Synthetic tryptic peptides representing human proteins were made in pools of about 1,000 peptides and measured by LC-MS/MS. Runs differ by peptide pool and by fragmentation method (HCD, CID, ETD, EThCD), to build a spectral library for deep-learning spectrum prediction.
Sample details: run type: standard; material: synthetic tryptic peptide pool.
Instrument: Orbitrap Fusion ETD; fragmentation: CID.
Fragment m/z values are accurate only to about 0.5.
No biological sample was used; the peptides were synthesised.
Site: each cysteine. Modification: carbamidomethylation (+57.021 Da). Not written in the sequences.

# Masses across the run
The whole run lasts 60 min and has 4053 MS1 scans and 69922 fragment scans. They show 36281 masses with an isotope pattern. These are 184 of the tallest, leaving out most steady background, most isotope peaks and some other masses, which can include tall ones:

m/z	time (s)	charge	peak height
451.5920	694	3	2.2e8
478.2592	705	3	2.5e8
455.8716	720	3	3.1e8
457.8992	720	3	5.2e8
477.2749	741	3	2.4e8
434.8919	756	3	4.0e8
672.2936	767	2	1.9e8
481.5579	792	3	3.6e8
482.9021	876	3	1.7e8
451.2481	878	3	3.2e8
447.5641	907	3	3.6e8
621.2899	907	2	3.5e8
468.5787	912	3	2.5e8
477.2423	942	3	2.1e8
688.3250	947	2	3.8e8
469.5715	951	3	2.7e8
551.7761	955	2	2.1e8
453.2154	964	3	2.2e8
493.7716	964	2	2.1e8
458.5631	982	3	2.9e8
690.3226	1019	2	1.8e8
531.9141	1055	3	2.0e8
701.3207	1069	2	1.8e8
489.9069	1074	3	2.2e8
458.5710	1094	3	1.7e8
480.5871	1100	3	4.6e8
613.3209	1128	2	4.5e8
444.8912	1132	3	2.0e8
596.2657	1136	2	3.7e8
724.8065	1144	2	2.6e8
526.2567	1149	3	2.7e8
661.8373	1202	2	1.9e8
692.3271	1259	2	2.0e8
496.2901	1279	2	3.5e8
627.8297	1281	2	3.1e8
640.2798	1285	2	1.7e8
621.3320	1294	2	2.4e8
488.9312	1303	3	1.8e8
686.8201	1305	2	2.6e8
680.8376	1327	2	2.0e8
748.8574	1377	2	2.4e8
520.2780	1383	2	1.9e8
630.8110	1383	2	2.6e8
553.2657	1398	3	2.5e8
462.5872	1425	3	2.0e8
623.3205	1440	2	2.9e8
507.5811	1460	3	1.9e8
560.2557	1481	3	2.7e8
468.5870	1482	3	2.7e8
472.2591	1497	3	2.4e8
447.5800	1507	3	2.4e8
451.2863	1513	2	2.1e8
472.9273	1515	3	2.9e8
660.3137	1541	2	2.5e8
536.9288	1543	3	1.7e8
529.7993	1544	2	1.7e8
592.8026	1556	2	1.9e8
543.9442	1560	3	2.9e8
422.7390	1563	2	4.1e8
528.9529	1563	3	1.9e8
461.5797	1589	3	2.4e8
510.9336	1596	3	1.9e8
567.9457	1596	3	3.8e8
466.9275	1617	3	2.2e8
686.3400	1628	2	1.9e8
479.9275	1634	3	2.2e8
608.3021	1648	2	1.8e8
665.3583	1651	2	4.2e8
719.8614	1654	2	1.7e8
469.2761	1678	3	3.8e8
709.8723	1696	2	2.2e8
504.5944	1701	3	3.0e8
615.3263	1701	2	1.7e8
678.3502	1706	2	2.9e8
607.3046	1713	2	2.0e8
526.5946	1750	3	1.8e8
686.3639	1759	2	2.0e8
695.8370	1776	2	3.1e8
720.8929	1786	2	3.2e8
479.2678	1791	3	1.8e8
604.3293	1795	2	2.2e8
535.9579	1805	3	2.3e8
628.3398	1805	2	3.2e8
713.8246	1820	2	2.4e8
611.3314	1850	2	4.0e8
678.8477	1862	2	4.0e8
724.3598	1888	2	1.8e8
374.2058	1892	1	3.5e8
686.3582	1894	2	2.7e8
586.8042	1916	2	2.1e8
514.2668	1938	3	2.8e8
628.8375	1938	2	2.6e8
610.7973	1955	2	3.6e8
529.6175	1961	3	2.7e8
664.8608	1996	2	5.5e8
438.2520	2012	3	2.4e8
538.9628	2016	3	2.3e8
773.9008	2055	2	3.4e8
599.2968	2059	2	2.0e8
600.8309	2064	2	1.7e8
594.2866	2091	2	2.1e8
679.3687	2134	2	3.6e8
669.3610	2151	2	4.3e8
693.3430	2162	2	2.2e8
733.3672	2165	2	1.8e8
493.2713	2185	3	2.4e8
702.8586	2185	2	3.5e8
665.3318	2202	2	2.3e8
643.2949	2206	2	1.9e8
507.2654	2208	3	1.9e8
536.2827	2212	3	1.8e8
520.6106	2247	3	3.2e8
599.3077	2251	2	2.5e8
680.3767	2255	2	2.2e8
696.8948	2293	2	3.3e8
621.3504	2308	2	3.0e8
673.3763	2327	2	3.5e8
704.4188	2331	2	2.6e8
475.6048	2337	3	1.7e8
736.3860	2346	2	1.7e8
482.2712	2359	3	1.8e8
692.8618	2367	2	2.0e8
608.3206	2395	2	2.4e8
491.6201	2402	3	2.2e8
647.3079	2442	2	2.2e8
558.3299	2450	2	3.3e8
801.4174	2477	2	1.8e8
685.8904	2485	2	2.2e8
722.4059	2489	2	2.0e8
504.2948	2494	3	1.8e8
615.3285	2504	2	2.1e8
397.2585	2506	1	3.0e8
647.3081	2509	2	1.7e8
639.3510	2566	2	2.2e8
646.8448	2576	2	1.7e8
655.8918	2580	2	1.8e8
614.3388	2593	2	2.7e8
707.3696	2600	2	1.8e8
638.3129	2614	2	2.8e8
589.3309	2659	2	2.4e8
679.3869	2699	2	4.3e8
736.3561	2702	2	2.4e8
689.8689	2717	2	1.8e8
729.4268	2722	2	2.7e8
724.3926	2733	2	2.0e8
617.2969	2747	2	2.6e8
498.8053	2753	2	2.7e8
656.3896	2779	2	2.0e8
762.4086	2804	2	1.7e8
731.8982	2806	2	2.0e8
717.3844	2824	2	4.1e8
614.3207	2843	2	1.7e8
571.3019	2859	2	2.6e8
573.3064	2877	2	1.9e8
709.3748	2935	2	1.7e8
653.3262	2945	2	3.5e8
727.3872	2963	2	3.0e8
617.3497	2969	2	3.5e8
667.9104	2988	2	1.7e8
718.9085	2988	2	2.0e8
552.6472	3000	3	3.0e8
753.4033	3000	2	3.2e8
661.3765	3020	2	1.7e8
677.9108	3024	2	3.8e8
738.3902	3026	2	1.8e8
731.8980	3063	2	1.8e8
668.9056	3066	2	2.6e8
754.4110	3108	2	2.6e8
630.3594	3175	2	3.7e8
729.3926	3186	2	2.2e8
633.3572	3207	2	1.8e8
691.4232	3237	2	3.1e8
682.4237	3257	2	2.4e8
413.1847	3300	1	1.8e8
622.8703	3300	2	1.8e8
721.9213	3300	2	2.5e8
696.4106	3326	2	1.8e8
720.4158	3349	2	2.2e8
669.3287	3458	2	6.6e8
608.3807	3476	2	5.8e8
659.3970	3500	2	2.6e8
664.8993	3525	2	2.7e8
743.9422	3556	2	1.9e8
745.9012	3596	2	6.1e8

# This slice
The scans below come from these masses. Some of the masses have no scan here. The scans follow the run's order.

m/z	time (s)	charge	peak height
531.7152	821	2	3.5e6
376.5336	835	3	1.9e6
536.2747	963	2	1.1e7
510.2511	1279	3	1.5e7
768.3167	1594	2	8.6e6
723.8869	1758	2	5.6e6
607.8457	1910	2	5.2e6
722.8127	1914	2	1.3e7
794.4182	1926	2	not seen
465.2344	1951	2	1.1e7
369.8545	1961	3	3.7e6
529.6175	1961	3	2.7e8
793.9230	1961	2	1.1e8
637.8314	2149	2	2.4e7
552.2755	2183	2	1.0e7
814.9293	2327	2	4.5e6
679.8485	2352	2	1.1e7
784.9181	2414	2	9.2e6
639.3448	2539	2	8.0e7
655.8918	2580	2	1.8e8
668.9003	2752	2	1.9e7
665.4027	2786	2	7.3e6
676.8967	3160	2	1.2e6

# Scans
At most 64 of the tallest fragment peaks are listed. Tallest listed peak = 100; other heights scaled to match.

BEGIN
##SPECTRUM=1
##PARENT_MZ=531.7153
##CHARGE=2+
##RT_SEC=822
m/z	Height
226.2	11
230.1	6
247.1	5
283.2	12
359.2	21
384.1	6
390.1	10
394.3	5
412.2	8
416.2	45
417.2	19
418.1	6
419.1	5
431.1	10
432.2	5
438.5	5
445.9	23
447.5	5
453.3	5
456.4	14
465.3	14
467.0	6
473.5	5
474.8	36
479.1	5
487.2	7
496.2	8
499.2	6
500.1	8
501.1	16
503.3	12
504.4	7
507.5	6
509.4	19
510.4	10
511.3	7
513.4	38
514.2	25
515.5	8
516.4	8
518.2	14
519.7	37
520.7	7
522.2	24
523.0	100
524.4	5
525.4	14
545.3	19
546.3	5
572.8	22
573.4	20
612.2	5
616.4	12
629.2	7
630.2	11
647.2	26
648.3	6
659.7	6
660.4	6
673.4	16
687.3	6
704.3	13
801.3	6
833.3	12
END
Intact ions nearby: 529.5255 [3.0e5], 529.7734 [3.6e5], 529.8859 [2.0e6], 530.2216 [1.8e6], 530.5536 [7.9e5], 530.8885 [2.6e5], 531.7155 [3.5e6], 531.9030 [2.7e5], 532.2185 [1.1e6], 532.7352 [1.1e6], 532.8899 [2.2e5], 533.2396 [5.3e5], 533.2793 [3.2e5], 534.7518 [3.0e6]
Suggested sequence: GGDCQEGPKD - almost certain, 99%
Fragment matches: y3 359.2, y4 416.2, y5 545.3, y6 673.4, y7 833.3, y8++ 474.8, y9++ 503.3, b3 230.1, b4 390.1, b5 518.2, b6 647.2, b7 704.3, b8 801.3, b5-H2O 500.1, b5-NH3 501.1, b6-H2O 629.2, b6-NH3 630.2, b7-NH3 687.3, parent-H2O++ 523.0, y5 13C 546.3, b6 13C 648.3

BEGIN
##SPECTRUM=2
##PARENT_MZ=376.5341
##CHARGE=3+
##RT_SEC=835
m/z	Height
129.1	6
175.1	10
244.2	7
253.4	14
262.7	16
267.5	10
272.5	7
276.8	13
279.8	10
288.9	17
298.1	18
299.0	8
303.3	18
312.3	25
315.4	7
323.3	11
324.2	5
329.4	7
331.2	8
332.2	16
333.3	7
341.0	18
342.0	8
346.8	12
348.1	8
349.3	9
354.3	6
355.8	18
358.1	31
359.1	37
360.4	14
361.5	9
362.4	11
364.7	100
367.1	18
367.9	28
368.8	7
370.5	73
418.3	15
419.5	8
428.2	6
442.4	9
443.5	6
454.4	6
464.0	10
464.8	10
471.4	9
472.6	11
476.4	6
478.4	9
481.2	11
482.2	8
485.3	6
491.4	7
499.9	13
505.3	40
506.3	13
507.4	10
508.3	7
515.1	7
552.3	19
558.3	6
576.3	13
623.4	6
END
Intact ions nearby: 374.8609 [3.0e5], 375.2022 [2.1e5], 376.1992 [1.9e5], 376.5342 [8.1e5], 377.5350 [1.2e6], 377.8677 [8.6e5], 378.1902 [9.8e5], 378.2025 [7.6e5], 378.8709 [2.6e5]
Suggested sequence: AAHGGSAASSALK - almost certain, 99%
Fragment matches: y3 331.2, y4 418.3, y5 505.3, y6 576.3, y6++ 288.9, y8++ 367.9, b6 481.2, b7 552.3, b7++ 276.8, b8 623.4, b8++ 312.3, b9++ 355.8, b12++ 491.4, y1-H2O 129.1, parent-H2O+++ 370.5, y5 13C 506.3

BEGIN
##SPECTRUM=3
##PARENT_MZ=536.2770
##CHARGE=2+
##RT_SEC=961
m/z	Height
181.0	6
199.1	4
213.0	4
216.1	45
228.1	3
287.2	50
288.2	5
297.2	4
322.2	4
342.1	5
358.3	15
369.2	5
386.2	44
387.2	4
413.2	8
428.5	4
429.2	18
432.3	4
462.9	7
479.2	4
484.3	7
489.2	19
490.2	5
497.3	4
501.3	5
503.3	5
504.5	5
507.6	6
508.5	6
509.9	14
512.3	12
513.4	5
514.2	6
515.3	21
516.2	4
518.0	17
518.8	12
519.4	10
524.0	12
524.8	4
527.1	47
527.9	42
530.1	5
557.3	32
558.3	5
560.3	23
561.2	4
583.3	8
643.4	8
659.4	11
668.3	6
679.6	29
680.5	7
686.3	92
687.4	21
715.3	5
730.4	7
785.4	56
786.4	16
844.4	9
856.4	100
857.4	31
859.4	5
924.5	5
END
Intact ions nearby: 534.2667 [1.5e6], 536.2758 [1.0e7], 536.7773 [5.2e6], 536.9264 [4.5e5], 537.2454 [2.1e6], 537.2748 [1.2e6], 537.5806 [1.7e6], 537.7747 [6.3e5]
Suggested sequence: SQAVEKPPSE - highly likely, 90%
Fragment matches: y4 429.2, y5 557.3, y6 686.3, y7 785.4, y8 856.4, b2 216.1, b3 287.2, b4 386.2, b5 515.3, b6 643.4, b9 924.5, y6-H2O 668.3, b2-NH3 199.1, b4-NH3 369.2, b5-H2O 497.3, a4 358.3, parent-H2O++ 527.1, b4 13C 387.2, b5 13C 516.2, y5 13C 558.3, y6 13C 687.4, y7 13C 786.4, y8 13C 857.4

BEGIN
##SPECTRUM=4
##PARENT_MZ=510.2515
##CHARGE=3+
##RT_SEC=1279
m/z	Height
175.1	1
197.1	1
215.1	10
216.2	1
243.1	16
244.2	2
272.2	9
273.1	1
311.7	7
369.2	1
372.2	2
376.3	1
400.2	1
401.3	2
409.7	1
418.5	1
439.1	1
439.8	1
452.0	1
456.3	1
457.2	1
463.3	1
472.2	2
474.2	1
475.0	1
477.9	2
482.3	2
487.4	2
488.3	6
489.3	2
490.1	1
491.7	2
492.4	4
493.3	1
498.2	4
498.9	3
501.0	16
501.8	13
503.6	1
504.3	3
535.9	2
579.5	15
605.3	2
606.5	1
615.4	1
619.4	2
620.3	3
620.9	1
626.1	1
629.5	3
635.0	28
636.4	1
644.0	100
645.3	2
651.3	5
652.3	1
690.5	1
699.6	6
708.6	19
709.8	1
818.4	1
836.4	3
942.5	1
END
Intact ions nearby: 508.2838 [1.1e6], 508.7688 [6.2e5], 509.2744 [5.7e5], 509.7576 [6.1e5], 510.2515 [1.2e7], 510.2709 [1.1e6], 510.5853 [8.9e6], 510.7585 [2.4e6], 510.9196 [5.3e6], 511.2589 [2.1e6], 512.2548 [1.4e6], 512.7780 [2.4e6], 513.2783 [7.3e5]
Suggested sequence: LEESKYQYSEPR - almost certain, 99%
Fragment matches: y2 272.2, y4 488.3, y5 651.3, y9++ 579.5, y10++ 644.0, y11++ 708.6, b2 243.1, b10++ 629.5, y10-H2O++ 635.0, y11-H2O++ 699.6, b10-H2O++ 620.3, a2 215.1, parent-H2O+++ 504.3, y4 13C 489.3, y5 13C 652.3

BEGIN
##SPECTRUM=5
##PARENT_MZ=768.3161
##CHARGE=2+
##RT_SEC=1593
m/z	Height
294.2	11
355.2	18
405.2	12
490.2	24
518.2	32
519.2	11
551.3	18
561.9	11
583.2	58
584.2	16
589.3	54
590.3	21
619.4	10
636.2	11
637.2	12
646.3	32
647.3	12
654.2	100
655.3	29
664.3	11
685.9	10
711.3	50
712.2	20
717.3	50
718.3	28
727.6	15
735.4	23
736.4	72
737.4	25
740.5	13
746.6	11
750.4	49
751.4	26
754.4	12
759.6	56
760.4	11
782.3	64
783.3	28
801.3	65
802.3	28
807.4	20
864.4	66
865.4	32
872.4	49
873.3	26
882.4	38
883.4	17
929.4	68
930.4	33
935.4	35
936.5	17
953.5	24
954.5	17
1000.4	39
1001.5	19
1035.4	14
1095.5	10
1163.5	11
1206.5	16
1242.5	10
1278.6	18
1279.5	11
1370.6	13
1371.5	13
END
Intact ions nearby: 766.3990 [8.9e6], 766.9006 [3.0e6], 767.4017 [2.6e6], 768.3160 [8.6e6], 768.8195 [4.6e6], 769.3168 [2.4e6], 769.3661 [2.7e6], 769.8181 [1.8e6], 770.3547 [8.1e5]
Suggested sequence: EKQDYAFACEQM(ox) - almost certain, 99%
Fragment matches: y2 294.2, y4 583.2, y5 654.2, y6 801.3, y7 872.4, y8 1035.4, y10 1278.6, b5 664.3, b6 735.4, b7 882.4, b8 953.5, b10 1242.5, b11 1370.6, b11++ 685.9, y3-H2O 405.2, y5-H2O 636.2, y5-NH3 637.2, b5-H2O 646.3, b6-H2O 717.3, b7-H2O 864.4, b8-H2O 935.4, b9-H2O 1095.5, parent-H2O++ 759.6, y4 13C 584.2, y5 13C 655.3, y6 13C 802.3, b7-H2O 13C 865.4, y7 13C 873.3, b7 13C 883.4, b8 13C 954.5, y10 13C 1279.5, b11 13C 1371.5

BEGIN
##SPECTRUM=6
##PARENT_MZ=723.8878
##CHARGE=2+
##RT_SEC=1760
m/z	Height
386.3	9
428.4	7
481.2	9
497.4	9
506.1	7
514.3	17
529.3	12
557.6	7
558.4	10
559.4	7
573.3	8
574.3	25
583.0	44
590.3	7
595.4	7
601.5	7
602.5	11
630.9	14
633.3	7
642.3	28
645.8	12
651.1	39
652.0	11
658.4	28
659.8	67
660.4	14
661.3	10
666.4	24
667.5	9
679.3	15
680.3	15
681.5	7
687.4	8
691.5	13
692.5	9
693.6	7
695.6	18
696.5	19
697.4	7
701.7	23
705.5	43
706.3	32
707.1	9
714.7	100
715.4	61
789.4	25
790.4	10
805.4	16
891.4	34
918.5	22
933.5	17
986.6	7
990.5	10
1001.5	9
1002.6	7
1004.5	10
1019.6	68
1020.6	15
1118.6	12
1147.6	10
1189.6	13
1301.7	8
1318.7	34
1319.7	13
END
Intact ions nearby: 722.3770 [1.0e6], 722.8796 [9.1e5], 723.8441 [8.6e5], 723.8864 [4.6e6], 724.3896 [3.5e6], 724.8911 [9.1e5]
Suggested sequence: no peptide assigned

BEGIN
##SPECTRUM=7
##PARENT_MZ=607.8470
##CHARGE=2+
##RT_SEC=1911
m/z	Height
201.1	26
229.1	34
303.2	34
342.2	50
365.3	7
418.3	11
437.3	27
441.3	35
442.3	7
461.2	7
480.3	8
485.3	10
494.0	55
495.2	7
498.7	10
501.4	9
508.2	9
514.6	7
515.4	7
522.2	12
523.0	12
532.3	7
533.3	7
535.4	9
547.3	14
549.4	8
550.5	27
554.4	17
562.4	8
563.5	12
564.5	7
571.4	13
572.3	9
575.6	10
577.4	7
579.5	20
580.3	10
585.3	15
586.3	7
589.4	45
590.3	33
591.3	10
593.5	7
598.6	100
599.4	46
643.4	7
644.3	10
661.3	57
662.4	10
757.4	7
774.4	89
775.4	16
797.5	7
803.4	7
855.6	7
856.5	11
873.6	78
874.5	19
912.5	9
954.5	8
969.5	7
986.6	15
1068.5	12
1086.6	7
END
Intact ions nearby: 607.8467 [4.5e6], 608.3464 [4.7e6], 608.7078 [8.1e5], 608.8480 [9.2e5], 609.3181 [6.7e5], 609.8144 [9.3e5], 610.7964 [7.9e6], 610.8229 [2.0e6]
Suggested sequence: DLIVINEDRK - almost certain, 99%
Fragment matches: y2 303.2, y3 418.3, y4 547.3, y5 661.3, y6 774.4, y7 873.6, y7++ 437.3, y8 986.6, y8++ 494.0, y9++ 550.5, b2 229.1, b3 342.2, b4 441.3, b5 554.4, b7 797.5, b8 912.5, b9 1068.5, y5-H2O 643.4, y5-NH3 644.3, y6-NH3 757.4, y7-H2O 855.6, y7-NH3 856.5, y8-NH3 969.5, a2 201.1, parent-H2O++ 598.6, b4 13C 442.3, y5 13C 662.4, y6 13C 775.4, y7 13C 874.5

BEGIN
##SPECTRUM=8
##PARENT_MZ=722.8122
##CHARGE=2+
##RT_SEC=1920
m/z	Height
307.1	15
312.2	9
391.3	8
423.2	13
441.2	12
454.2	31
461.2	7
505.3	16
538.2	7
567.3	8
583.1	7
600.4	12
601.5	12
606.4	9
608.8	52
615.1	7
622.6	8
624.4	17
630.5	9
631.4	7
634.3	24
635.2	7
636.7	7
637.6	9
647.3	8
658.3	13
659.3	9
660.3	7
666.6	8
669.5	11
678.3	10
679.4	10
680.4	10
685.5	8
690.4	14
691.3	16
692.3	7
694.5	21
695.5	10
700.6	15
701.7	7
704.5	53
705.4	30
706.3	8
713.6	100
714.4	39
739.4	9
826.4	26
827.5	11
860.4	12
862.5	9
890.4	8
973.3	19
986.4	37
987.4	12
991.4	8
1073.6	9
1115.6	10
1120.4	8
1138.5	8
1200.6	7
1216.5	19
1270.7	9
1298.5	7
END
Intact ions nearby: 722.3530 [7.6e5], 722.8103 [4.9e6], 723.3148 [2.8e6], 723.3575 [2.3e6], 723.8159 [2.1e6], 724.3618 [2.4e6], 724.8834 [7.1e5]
Suggested sequence: EVTECSDGLFCK - almost certain, 99%
Fragment matches: y2 307.1, y3 454.2, y4 567.3, y5 624.4, y6 739.4, y7 826.4, y8 986.4, y10 1216.5, y10++ 608.8, y11++ 658.3, b9 991.4, b10 1138.5, y5-H2O 606.4, b3-H2O 312.2, b4-H2O 441.2, b8-H2O 860.4, b9-H2O 973.3, b10-H2O 1120.4, a6 678.3, parent-H2O++ 713.6, y7 13C 827.5, y8 13C 987.4

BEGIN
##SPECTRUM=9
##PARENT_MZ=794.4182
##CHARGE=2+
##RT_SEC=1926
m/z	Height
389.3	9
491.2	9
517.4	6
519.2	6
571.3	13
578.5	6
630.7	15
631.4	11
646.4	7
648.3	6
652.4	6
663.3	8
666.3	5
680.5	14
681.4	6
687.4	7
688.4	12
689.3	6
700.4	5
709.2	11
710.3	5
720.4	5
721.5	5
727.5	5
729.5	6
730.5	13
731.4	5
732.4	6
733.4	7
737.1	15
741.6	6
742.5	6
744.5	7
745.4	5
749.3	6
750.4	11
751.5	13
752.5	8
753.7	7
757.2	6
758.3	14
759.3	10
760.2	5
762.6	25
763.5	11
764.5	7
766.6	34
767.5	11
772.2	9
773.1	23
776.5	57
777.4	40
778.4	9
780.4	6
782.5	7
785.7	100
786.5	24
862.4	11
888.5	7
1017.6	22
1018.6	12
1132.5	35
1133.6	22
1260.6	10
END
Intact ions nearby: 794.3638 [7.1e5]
Suggested sequence: DLVKN(deam)EELEIQEK - almost certain, 99%
Fragment matches: y4 517.4, y5 646.4, y7 888.5, y8 1017.6, y9 1132.5, y10 1260.6, y11++ 680.5, y12++ 737.1, b5 571.3, b6 700.4, parent-H2O++ 785.7, y8 13C 1018.6, y9 13C 1133.6

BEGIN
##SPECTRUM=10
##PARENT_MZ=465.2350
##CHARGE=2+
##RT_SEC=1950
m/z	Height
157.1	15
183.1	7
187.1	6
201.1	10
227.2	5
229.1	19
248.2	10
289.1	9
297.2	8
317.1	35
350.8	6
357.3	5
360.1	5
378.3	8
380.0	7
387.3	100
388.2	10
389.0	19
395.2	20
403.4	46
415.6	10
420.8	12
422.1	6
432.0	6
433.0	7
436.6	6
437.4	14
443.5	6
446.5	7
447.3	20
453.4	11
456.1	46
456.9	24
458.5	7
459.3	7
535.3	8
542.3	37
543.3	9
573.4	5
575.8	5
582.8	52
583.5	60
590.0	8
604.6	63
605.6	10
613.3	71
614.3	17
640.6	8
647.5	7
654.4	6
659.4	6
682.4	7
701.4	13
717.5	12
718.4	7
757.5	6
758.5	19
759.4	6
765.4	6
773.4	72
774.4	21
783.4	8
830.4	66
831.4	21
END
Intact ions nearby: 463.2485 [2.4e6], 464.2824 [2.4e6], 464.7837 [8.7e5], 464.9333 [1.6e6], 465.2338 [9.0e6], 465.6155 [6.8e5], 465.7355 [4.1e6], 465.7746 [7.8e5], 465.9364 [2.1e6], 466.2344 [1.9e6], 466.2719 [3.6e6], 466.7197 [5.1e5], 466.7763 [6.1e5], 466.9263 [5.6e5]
Suggested sequence: VGCAFFTK - almost certain, 99%
Fragment matches: y2 248.2, y3 395.2, y4 542.3, y5 613.3, y6 773.4, y6++ 387.3, y7 830.4, b2 157.1, b3 317.1, b4 388.2, b5 535.3, b6 682.4, b7 783.4, b7-H2O 765.4, a3 289.1, a6 654.4, y3-NH3 or y6-H2O++ 378.3, parent-H2O++ 456.1, y4 13C 543.3, y5 13C 614.3, y6 13C 774.4, y7 13C 831.4

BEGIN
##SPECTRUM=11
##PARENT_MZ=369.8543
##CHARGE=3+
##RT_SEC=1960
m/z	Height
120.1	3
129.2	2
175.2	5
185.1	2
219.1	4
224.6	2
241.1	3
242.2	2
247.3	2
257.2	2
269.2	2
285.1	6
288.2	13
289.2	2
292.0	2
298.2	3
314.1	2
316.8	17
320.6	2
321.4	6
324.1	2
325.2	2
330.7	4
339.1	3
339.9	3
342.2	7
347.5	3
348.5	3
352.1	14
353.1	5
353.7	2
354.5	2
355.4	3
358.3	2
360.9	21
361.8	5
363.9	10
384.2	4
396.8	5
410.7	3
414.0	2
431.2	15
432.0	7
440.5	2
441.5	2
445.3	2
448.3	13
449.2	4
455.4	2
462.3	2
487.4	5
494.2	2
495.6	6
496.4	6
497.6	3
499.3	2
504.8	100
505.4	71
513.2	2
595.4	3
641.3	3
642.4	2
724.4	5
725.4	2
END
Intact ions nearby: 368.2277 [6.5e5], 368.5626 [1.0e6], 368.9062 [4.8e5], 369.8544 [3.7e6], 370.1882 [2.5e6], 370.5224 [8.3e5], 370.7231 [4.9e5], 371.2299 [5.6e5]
Suggested sequence: VFHEFCIR - almost certain, 99%
Fragment matches: y1 175.2, y2 288.2, y3 448.3, y4 595.4, y4++ 298.2, y5 724.4, y7++ 504.8, b2 247.3, b3 384.2, b4 513.2, b4++ 257.2, b5++ 330.7, b6++ 410.7, a2 219.1, y6++ or y3-NH3 431.2, parent-H2O+++ 363.9, imm(F) 120.1, y3 13C 449.2, y5 13C 725.4

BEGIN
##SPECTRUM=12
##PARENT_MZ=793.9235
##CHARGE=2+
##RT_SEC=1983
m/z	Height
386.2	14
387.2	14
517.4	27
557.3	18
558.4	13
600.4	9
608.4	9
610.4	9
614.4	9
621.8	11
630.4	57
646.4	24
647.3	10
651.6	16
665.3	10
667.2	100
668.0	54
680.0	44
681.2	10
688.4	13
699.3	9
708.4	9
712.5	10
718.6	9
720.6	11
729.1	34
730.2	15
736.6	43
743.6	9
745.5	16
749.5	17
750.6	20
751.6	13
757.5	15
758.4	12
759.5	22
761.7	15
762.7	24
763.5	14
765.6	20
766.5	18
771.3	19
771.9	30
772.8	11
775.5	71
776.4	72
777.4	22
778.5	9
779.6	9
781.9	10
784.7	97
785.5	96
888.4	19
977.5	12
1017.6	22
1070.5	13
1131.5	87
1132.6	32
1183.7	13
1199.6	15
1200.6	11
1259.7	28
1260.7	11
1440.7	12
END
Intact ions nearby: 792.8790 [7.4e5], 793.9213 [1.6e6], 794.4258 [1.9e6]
Relative to scan 9, this peptide measures about 0.99 Da lighter. The peaks in common include scan 9's y4, y5, y7, y8, y11++ and y12++.
Suggested sequence: DLVKNEELEIQEK - almost certain, 99%
Fragment matches: y4 517.4, y5 646.4, y6 759.5, y7 888.4, y8 1017.6, y9 1131.5, y10 1259.7, y10++ 630.4, y11++ 680.0, y12++ 736.6, b6 699.3, b9 1070.5, b10 1183.7, b12 1440.7, y3-H2O 386.2, parent-H2O++ 784.7, y5 13C 647.3, y9 13C 1132.6, y10 13C 1260.7

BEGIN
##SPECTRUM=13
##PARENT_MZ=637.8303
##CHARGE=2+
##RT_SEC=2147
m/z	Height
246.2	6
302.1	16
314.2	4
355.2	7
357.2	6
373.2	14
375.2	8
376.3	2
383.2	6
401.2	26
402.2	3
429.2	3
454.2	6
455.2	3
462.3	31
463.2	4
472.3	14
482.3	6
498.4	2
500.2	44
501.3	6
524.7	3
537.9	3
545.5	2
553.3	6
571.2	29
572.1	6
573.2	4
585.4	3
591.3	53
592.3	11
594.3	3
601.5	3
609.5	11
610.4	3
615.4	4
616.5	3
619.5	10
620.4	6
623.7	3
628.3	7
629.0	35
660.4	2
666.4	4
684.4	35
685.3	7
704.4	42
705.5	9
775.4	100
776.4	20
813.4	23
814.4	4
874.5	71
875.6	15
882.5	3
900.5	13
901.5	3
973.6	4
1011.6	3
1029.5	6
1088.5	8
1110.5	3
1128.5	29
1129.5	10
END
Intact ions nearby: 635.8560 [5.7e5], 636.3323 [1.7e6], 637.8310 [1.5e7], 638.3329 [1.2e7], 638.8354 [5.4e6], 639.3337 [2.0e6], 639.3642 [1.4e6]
Suggested sequence: ADDVVAIESEVK - almost certain, 99%
Fragment matches: y2 246.2, y3 375.2, y4 462.3, y5 591.3, y6 704.4, y7 775.4, y8 874.5, y9 973.6, y10 1088.5, b3 302.1, b4 401.2, b5 500.2, b6 571.2, b7 684.4, b8 813.4, b9 900.5, b10 1029.5, b11 1128.5, y3-H2O 357.2, b4-H2O 383.2, b5-H2O 482.3, b6-H2O 553.3, b7-H2O 666.4, b9-H2O 882.5, b10-H2O 1011.6, b11-H2O 1110.5, a4 373.2, a5 472.3, parent-H2O++ 629.0, y3 13C 376.3, b4 13C 402.2, y4 13C 463.2, b5 13C 501.3, b6 13C 572.1, y5 13C 592.3, b7 13C 685.3, y6 13C 705.5, y7 13C 776.4, b8 13C 814.4, y8 13C 875.6, b9 13C 901.5, b11 13C 1129.5

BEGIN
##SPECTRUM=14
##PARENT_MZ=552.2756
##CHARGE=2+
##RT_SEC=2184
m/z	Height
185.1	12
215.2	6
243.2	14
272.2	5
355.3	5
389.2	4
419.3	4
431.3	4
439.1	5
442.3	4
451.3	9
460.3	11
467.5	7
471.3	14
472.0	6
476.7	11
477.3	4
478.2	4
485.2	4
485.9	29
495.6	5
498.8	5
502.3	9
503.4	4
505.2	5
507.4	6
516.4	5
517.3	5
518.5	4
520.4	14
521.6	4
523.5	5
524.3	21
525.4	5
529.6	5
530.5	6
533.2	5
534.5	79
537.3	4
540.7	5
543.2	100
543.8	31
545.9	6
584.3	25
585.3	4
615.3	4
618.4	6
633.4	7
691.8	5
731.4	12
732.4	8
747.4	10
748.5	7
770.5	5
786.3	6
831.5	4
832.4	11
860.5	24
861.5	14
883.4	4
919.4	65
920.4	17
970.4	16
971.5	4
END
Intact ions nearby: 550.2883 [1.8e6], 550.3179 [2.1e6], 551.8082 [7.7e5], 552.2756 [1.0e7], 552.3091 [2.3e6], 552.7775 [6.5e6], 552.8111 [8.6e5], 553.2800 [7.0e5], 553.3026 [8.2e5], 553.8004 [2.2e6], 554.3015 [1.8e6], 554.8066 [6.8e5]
Suggested sequence: ALSTFIHAED - almost certain, 99%
Fragment matches: y4 471.3, y5 584.3, y6 731.4, y7 832.4, y8 919.4, y8++ 460.3, b2 185.1, b3 272.2, b5 520.4, b6 633.4, b7 770.5, b9 970.4, b9++ 485.9, y8-H2O++ 451.3, b4-H2O 355.3, b5-H2O 502.3, parent-H2O++ 543.2, b5-H2O 13C 503.4, y5 13C 585.3, y8 13C 920.4, b9 13C 971.5

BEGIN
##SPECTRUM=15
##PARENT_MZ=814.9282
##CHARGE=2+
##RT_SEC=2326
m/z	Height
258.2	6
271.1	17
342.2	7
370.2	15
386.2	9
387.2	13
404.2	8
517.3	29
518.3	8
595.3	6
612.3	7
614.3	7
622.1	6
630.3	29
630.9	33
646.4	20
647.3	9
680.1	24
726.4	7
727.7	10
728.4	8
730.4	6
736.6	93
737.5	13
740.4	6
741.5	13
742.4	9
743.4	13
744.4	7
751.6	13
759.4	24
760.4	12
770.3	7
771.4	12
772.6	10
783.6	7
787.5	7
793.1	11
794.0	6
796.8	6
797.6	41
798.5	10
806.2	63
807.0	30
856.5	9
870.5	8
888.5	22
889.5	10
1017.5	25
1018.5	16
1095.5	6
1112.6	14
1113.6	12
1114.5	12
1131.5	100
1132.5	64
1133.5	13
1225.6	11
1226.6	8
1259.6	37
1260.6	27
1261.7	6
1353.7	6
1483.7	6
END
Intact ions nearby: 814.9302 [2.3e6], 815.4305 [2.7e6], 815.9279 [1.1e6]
Compared with scan 12, the neutral mass is about 42.01 Da heavier. The peaks in common include that scan's y6, y7, y8, y9, y10, y10++, y11++ and y12++. Shifted by that mass: that scan's b9 to 1112.6, b10 to 1225.6.
Suggested sequence: (ac)-DLVKNEELEIQEK - highly likely, 85%
Fragment matches: y3 404.2, y4 517.3, y5 646.4, y6 759.4, y7 888.5, y8 1017.5, y9 1131.5, y10 1259.6, y10++ 630.3, y11++ 680.1, y12++ 736.6, b2 271.1, b3 370.2, b5 612.3, b7 870.5, b9 1112.6, b10 1225.6, b11 1353.7, y2-H2O 258.2, y3-H2O 386.2, y3-NH3 387.2, b5-NH3 595.3, b9-NH3 1095.5, a3 342.2, parent-H2O++ 806.2, y4 13C 518.3, y5 13C 647.3, y6 13C 760.4, y7 13C 889.5, y8 13C 1018.5, y9 13C 1132.5, b10 13C 1226.6, y10 13C 1260.6

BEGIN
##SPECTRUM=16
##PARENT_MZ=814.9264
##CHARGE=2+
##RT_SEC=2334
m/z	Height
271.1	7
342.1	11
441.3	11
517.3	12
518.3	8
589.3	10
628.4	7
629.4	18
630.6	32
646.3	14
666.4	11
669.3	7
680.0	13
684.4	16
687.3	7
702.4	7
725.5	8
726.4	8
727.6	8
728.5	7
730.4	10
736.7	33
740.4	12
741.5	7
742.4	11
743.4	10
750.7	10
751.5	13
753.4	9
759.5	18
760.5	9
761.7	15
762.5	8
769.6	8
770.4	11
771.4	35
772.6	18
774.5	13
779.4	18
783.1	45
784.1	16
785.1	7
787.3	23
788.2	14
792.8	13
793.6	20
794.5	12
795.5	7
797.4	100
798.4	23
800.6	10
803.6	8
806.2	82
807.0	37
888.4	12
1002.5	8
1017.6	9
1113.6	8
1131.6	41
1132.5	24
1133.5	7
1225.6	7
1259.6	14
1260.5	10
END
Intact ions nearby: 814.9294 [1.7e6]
Same precursor as scan 15 and at about the same time. Recurring here: scan 15's y6, y7, y8, y9, y10, y10++, y11++ and y12++.
Suggested sequence: (ac)-DLVKNEELEIQEK - highly likely, 85%
Fragment matches: y4 517.3, y5 646.3, y6 759.5, y7 888.4, y8 1017.6, y9 1131.6, y10 1259.6, y10++ 630.6, y11++ 680.0, y12++ 736.7, b2 271.1, b10 1225.6, y5-H2O 628.4, y5-NH3 629.4, y9-H2O 1113.6, a3 342.1, parent-H2O++ 806.2, y6 13C 760.5, y9 13C 1132.5, y10 13C 1260.5

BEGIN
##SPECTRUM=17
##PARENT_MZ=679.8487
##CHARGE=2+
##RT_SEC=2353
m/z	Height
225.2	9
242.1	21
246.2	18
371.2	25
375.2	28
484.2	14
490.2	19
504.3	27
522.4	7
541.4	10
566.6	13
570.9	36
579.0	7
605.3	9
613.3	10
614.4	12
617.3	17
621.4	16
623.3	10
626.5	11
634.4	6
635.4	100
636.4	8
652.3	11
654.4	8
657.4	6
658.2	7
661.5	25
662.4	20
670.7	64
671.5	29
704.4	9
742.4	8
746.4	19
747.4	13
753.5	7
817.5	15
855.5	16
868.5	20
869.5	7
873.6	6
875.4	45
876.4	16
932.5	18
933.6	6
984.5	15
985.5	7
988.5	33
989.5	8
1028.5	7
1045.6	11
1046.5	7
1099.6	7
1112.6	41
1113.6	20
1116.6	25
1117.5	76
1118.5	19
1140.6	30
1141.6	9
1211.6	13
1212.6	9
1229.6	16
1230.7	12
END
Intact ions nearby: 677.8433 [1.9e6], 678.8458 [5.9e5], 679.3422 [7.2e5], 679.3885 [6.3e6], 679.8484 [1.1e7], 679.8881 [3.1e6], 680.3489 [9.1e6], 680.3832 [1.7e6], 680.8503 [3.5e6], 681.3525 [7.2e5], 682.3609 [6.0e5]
Suggested sequence: LQEIEELEREA - almost certain, 99%
Fragment matches: y3 375.2, y4 504.3, y5 617.3, y6 746.4, y7 875.4, y8 988.5, y9 1117.5, y10++ 623.3, b2 242.1, b3 371.2, b4 484.2, b5 613.3, b6 742.4, b7 855.5, b8 984.5, b9 1140.6, b9++ 570.9, b10++ 635.4, y9-H2O 1099.6, b2-NH3 225.2, a9 1112.6, parent-H2O++ 670.7, y7 13C 876.4, b8 13C 985.5, y8 13C 989.5, y9 13C 1118.5, b9 13C 1141.6

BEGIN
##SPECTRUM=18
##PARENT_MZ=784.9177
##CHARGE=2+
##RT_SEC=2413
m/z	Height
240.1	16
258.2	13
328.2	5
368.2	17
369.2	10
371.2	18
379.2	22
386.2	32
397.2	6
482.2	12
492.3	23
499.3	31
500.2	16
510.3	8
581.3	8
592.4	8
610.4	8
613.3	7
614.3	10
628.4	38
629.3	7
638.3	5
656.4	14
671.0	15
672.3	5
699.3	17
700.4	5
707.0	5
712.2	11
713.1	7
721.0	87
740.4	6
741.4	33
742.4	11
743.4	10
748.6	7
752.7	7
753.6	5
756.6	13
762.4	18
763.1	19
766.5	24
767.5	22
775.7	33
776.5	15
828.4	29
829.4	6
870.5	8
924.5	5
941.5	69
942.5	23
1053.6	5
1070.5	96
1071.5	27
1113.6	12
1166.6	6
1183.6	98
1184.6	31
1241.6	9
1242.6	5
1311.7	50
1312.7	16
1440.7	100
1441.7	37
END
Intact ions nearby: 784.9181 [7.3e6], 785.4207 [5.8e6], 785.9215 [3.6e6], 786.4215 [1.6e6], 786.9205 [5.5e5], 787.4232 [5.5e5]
Suggested sequence: unassigned

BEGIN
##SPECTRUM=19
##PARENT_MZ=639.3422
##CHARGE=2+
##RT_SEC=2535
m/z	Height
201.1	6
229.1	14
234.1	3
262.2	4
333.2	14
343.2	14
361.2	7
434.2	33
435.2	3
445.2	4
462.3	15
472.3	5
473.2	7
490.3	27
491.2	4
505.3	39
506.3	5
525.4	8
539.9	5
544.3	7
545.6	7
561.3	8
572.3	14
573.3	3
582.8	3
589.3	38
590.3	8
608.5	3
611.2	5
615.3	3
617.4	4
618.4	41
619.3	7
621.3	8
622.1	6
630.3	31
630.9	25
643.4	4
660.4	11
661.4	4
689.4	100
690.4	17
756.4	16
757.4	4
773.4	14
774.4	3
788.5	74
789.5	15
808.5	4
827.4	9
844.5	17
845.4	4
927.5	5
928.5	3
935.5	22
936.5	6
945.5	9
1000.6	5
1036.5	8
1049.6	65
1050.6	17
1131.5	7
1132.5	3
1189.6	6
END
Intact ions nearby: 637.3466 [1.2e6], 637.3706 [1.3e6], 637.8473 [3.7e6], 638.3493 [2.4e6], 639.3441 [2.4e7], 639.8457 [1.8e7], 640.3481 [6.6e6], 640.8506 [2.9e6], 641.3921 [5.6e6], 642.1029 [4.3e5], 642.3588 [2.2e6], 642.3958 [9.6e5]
Suggested sequence: VENFVALATGEK - almost certain, 99%
Fragment matches: y3 333.2, y4 434.2, y5 505.3, y6 618.4, y7 689.4, y8 788.5, y9 935.5, y10 1049.6, y10++ 525.4, b2 229.1, b3 343.2, b4 490.3, b5 589.3, b6 660.4, b7 773.4, b8 844.5, b9 945.5, b11 1131.5, b4-H2O 472.3, b4-NH3 473.2, b5-NH3 572.3, b6-NH3 643.4, b7-NH3 756.4, b8-NH3 827.4, b9-H2O 927.5, a2 201.1, a4 462.3, a5 561.3, parent-H2O++ 630.3, y4 13C 435.2, b4 13C 491.2, y5 13C 506.3, b5-NH3 13C 573.3, b5 13C 590.3, y6 13C 619.3, b6 13C 661.4, y7 13C 690.4, b7-NH3 13C 757.4, b7 13C 774.4, y8 13C 789.5, b8 13C 845.4, y9 13C 936.5, y10 13C 1050.6, b11 13C 1132.5

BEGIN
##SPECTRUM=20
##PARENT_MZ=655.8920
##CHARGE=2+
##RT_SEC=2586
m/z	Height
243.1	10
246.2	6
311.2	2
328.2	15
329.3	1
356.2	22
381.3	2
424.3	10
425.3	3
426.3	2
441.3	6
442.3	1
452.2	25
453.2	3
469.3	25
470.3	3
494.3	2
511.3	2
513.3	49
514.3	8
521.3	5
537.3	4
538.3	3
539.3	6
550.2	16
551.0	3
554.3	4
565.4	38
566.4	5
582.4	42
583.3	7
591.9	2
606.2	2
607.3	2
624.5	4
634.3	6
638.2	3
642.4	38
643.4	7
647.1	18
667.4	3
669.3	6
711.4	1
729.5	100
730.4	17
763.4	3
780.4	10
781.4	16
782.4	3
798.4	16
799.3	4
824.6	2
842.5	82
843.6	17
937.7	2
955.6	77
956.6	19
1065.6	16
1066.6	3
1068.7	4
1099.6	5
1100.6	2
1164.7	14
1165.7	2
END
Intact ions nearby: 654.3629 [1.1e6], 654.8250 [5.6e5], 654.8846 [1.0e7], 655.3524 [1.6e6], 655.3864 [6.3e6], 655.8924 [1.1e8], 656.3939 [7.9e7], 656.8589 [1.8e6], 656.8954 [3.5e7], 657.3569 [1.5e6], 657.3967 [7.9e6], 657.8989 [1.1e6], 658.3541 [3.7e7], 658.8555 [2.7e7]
Suggested sequence: AGNILLSEPGLVK - almost certain, 99%
Fragment matches: y2 246.2, y5 513.3, y6 642.4, y7 729.5, y8 842.5, y9 955.6, y10 1068.7, b3 243.1, b4 356.2, b5 469.3, b6 582.4, b7 669.3, b8 798.4, b11 1065.6, b12 1164.7, y6-H2O 624.5, y7-H2O 711.4, y8-H2O 824.6, b5-NH3 452.2, b6-NH3 565.4, b8-H2O 780.4, b8-NH3 781.4, a4 328.2, a5 441.3, a6 554.3, parent-H2O++ 647.1, b5-NH3 13C 453.2, b5 13C 470.3, y5 13C 514.3, b6-NH3 13C 566.4, b6 13C 583.3, y6 13C 643.4, y7 13C 730.4, b8-NH3 13C 782.4, b8 13C 799.3, y8 13C 843.6, y9 13C 956.6, b11 13C 1066.6

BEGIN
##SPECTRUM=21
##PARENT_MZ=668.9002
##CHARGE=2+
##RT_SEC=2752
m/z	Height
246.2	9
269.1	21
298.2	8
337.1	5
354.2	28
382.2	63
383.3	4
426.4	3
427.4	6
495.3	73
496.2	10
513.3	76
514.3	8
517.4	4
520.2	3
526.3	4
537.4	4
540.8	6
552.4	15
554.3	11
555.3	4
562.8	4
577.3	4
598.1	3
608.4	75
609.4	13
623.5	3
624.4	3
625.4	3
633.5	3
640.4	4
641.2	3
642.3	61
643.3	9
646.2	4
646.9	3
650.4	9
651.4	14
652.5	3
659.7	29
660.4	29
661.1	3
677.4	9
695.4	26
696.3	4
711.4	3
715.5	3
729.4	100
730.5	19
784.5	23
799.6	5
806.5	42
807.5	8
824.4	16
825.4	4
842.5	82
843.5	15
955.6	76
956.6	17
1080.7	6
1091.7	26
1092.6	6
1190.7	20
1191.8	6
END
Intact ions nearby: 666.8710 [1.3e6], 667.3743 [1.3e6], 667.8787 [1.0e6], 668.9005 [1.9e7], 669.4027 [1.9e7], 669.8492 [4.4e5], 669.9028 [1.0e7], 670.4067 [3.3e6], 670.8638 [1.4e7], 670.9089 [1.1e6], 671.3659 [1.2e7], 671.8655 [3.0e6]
Compared with scan 20, the neutral mass is about 26.02 Da heavier. Shared peaks include scan 20's y2, y5, y6, y7, y8 and y9. Shifted by that mass: scan 20's b3 to 269.1, b4 to 382.2, b5 to 495.3, b6 to 608.4, b7 to 695.4.
Suggested sequence: (+26)-AGNILLSEPGLVK - highly likely, 90%
Fragment matches: y2 246.2, y5 513.3, y6 642.3, y7 729.4, y8 842.5, y9 955.6, b3 269.1, b4 382.2, b5 495.3, b6 608.4, b7 695.4, b8 824.4, b11 1091.7, b12 1190.7, y6-NH3 625.4, y7-H2O 711.4, b7-H2O 677.4, b8-H2O 806.5, a4 354.2, parent-H2O++ 659.7, b4 13C 383.3, b5 13C 496.2, y5 13C 514.3, b6 13C 609.4, y6 13C 643.3, b7 13C 696.3, y7 13C 730.5, b8 13C 825.4, y8 13C 843.5, y9 13C 956.6, b11 13C 1092.6, b12 13C 1191.8

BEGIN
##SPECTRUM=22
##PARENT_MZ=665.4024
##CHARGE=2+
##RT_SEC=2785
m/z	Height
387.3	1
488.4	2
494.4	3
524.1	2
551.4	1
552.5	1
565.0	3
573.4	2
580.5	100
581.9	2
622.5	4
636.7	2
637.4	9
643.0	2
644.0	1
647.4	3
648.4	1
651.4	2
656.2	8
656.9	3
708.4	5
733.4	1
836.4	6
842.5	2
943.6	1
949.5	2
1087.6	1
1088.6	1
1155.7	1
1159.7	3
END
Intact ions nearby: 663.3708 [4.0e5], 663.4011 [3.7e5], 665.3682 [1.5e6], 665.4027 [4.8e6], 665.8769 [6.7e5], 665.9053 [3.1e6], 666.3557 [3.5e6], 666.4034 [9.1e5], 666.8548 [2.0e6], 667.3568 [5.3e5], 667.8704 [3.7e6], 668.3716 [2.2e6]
Suggested sequence: AVPLIQGYTVLR - almost certain, 99%
Fragment matches: y3 387.3, y4 488.4, y6 708.4, y7 836.4, y8 949.5, y10 1159.7, y10++ 580.5, b5 494.4, b6 622.5, b8 842.5, b9 943.6, b11 1155.7

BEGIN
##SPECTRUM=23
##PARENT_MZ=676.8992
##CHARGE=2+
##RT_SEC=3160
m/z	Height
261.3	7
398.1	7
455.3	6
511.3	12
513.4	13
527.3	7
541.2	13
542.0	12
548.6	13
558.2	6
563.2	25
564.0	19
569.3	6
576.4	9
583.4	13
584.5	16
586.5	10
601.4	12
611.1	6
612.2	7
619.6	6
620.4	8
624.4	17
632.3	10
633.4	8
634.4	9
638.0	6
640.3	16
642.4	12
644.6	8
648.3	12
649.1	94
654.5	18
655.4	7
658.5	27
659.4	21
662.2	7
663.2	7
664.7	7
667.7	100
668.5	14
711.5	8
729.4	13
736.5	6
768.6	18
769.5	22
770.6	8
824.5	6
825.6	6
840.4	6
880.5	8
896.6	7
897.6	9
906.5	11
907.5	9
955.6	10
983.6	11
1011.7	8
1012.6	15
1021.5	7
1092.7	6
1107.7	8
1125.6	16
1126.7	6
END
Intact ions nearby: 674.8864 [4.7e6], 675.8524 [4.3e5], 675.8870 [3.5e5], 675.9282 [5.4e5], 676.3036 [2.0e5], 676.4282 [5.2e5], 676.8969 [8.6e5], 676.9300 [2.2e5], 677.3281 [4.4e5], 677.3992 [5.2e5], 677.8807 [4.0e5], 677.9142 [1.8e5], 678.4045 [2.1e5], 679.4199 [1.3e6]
Compared with scan 20, this peptide measures about 42.01 Da heavier. Recurring here: that scan's y5, y6, y7 and y9. Moved by the same mass: that scan's b4 to 398.1, b5 to 511.3, b6 to 624.4, b8 to 840.4, b11 to 1107.7.
Suggested sequence: (ac)-AGNILLSEPGLVK - highly likely, 85%
Fragment matches: y5 513.4, y6 642.4, y7 729.4, y9 955.6, y12++ 620.4, b4 398.1, b5 511.3, b6 624.4, b8 840.4, b11 1107.7, y8-H2O 824.5, parent-H2O++ 667.7

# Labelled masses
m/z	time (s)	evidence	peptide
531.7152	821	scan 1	GGDCQEGPKD
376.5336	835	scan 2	AAHGGSAASSALK
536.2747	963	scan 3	SQAVEKPPSE
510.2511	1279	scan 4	LEESKYQYSEPR
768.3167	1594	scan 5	EKQDYAFACEQM(ox)
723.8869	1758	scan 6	unassigned
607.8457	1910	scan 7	DLIVINEDRK
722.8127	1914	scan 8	EVTECSDGLFCK
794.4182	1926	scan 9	DLVKN(deam)EELEIQEK
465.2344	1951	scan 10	VGCAFFTK
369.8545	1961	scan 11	VFHEFCIR
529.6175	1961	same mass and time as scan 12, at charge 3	DLVKNEELEIQEK
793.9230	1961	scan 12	DLVKNEELEIQEK
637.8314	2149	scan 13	ADDVVAIESEVK
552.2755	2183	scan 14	ALSTFIHAED
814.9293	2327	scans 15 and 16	(ac)-DLVKNEELEIQEK
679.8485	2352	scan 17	LQEIEELEREA
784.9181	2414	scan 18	unassigned
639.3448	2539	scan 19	VENFVALATGEK
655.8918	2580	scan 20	AGNILLSEPGLVK
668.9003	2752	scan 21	(+26)-AGNILLSEPGLVK
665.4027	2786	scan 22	AVPLIQGYTVLR
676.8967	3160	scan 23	(ac)-AGNILLSEPGLVK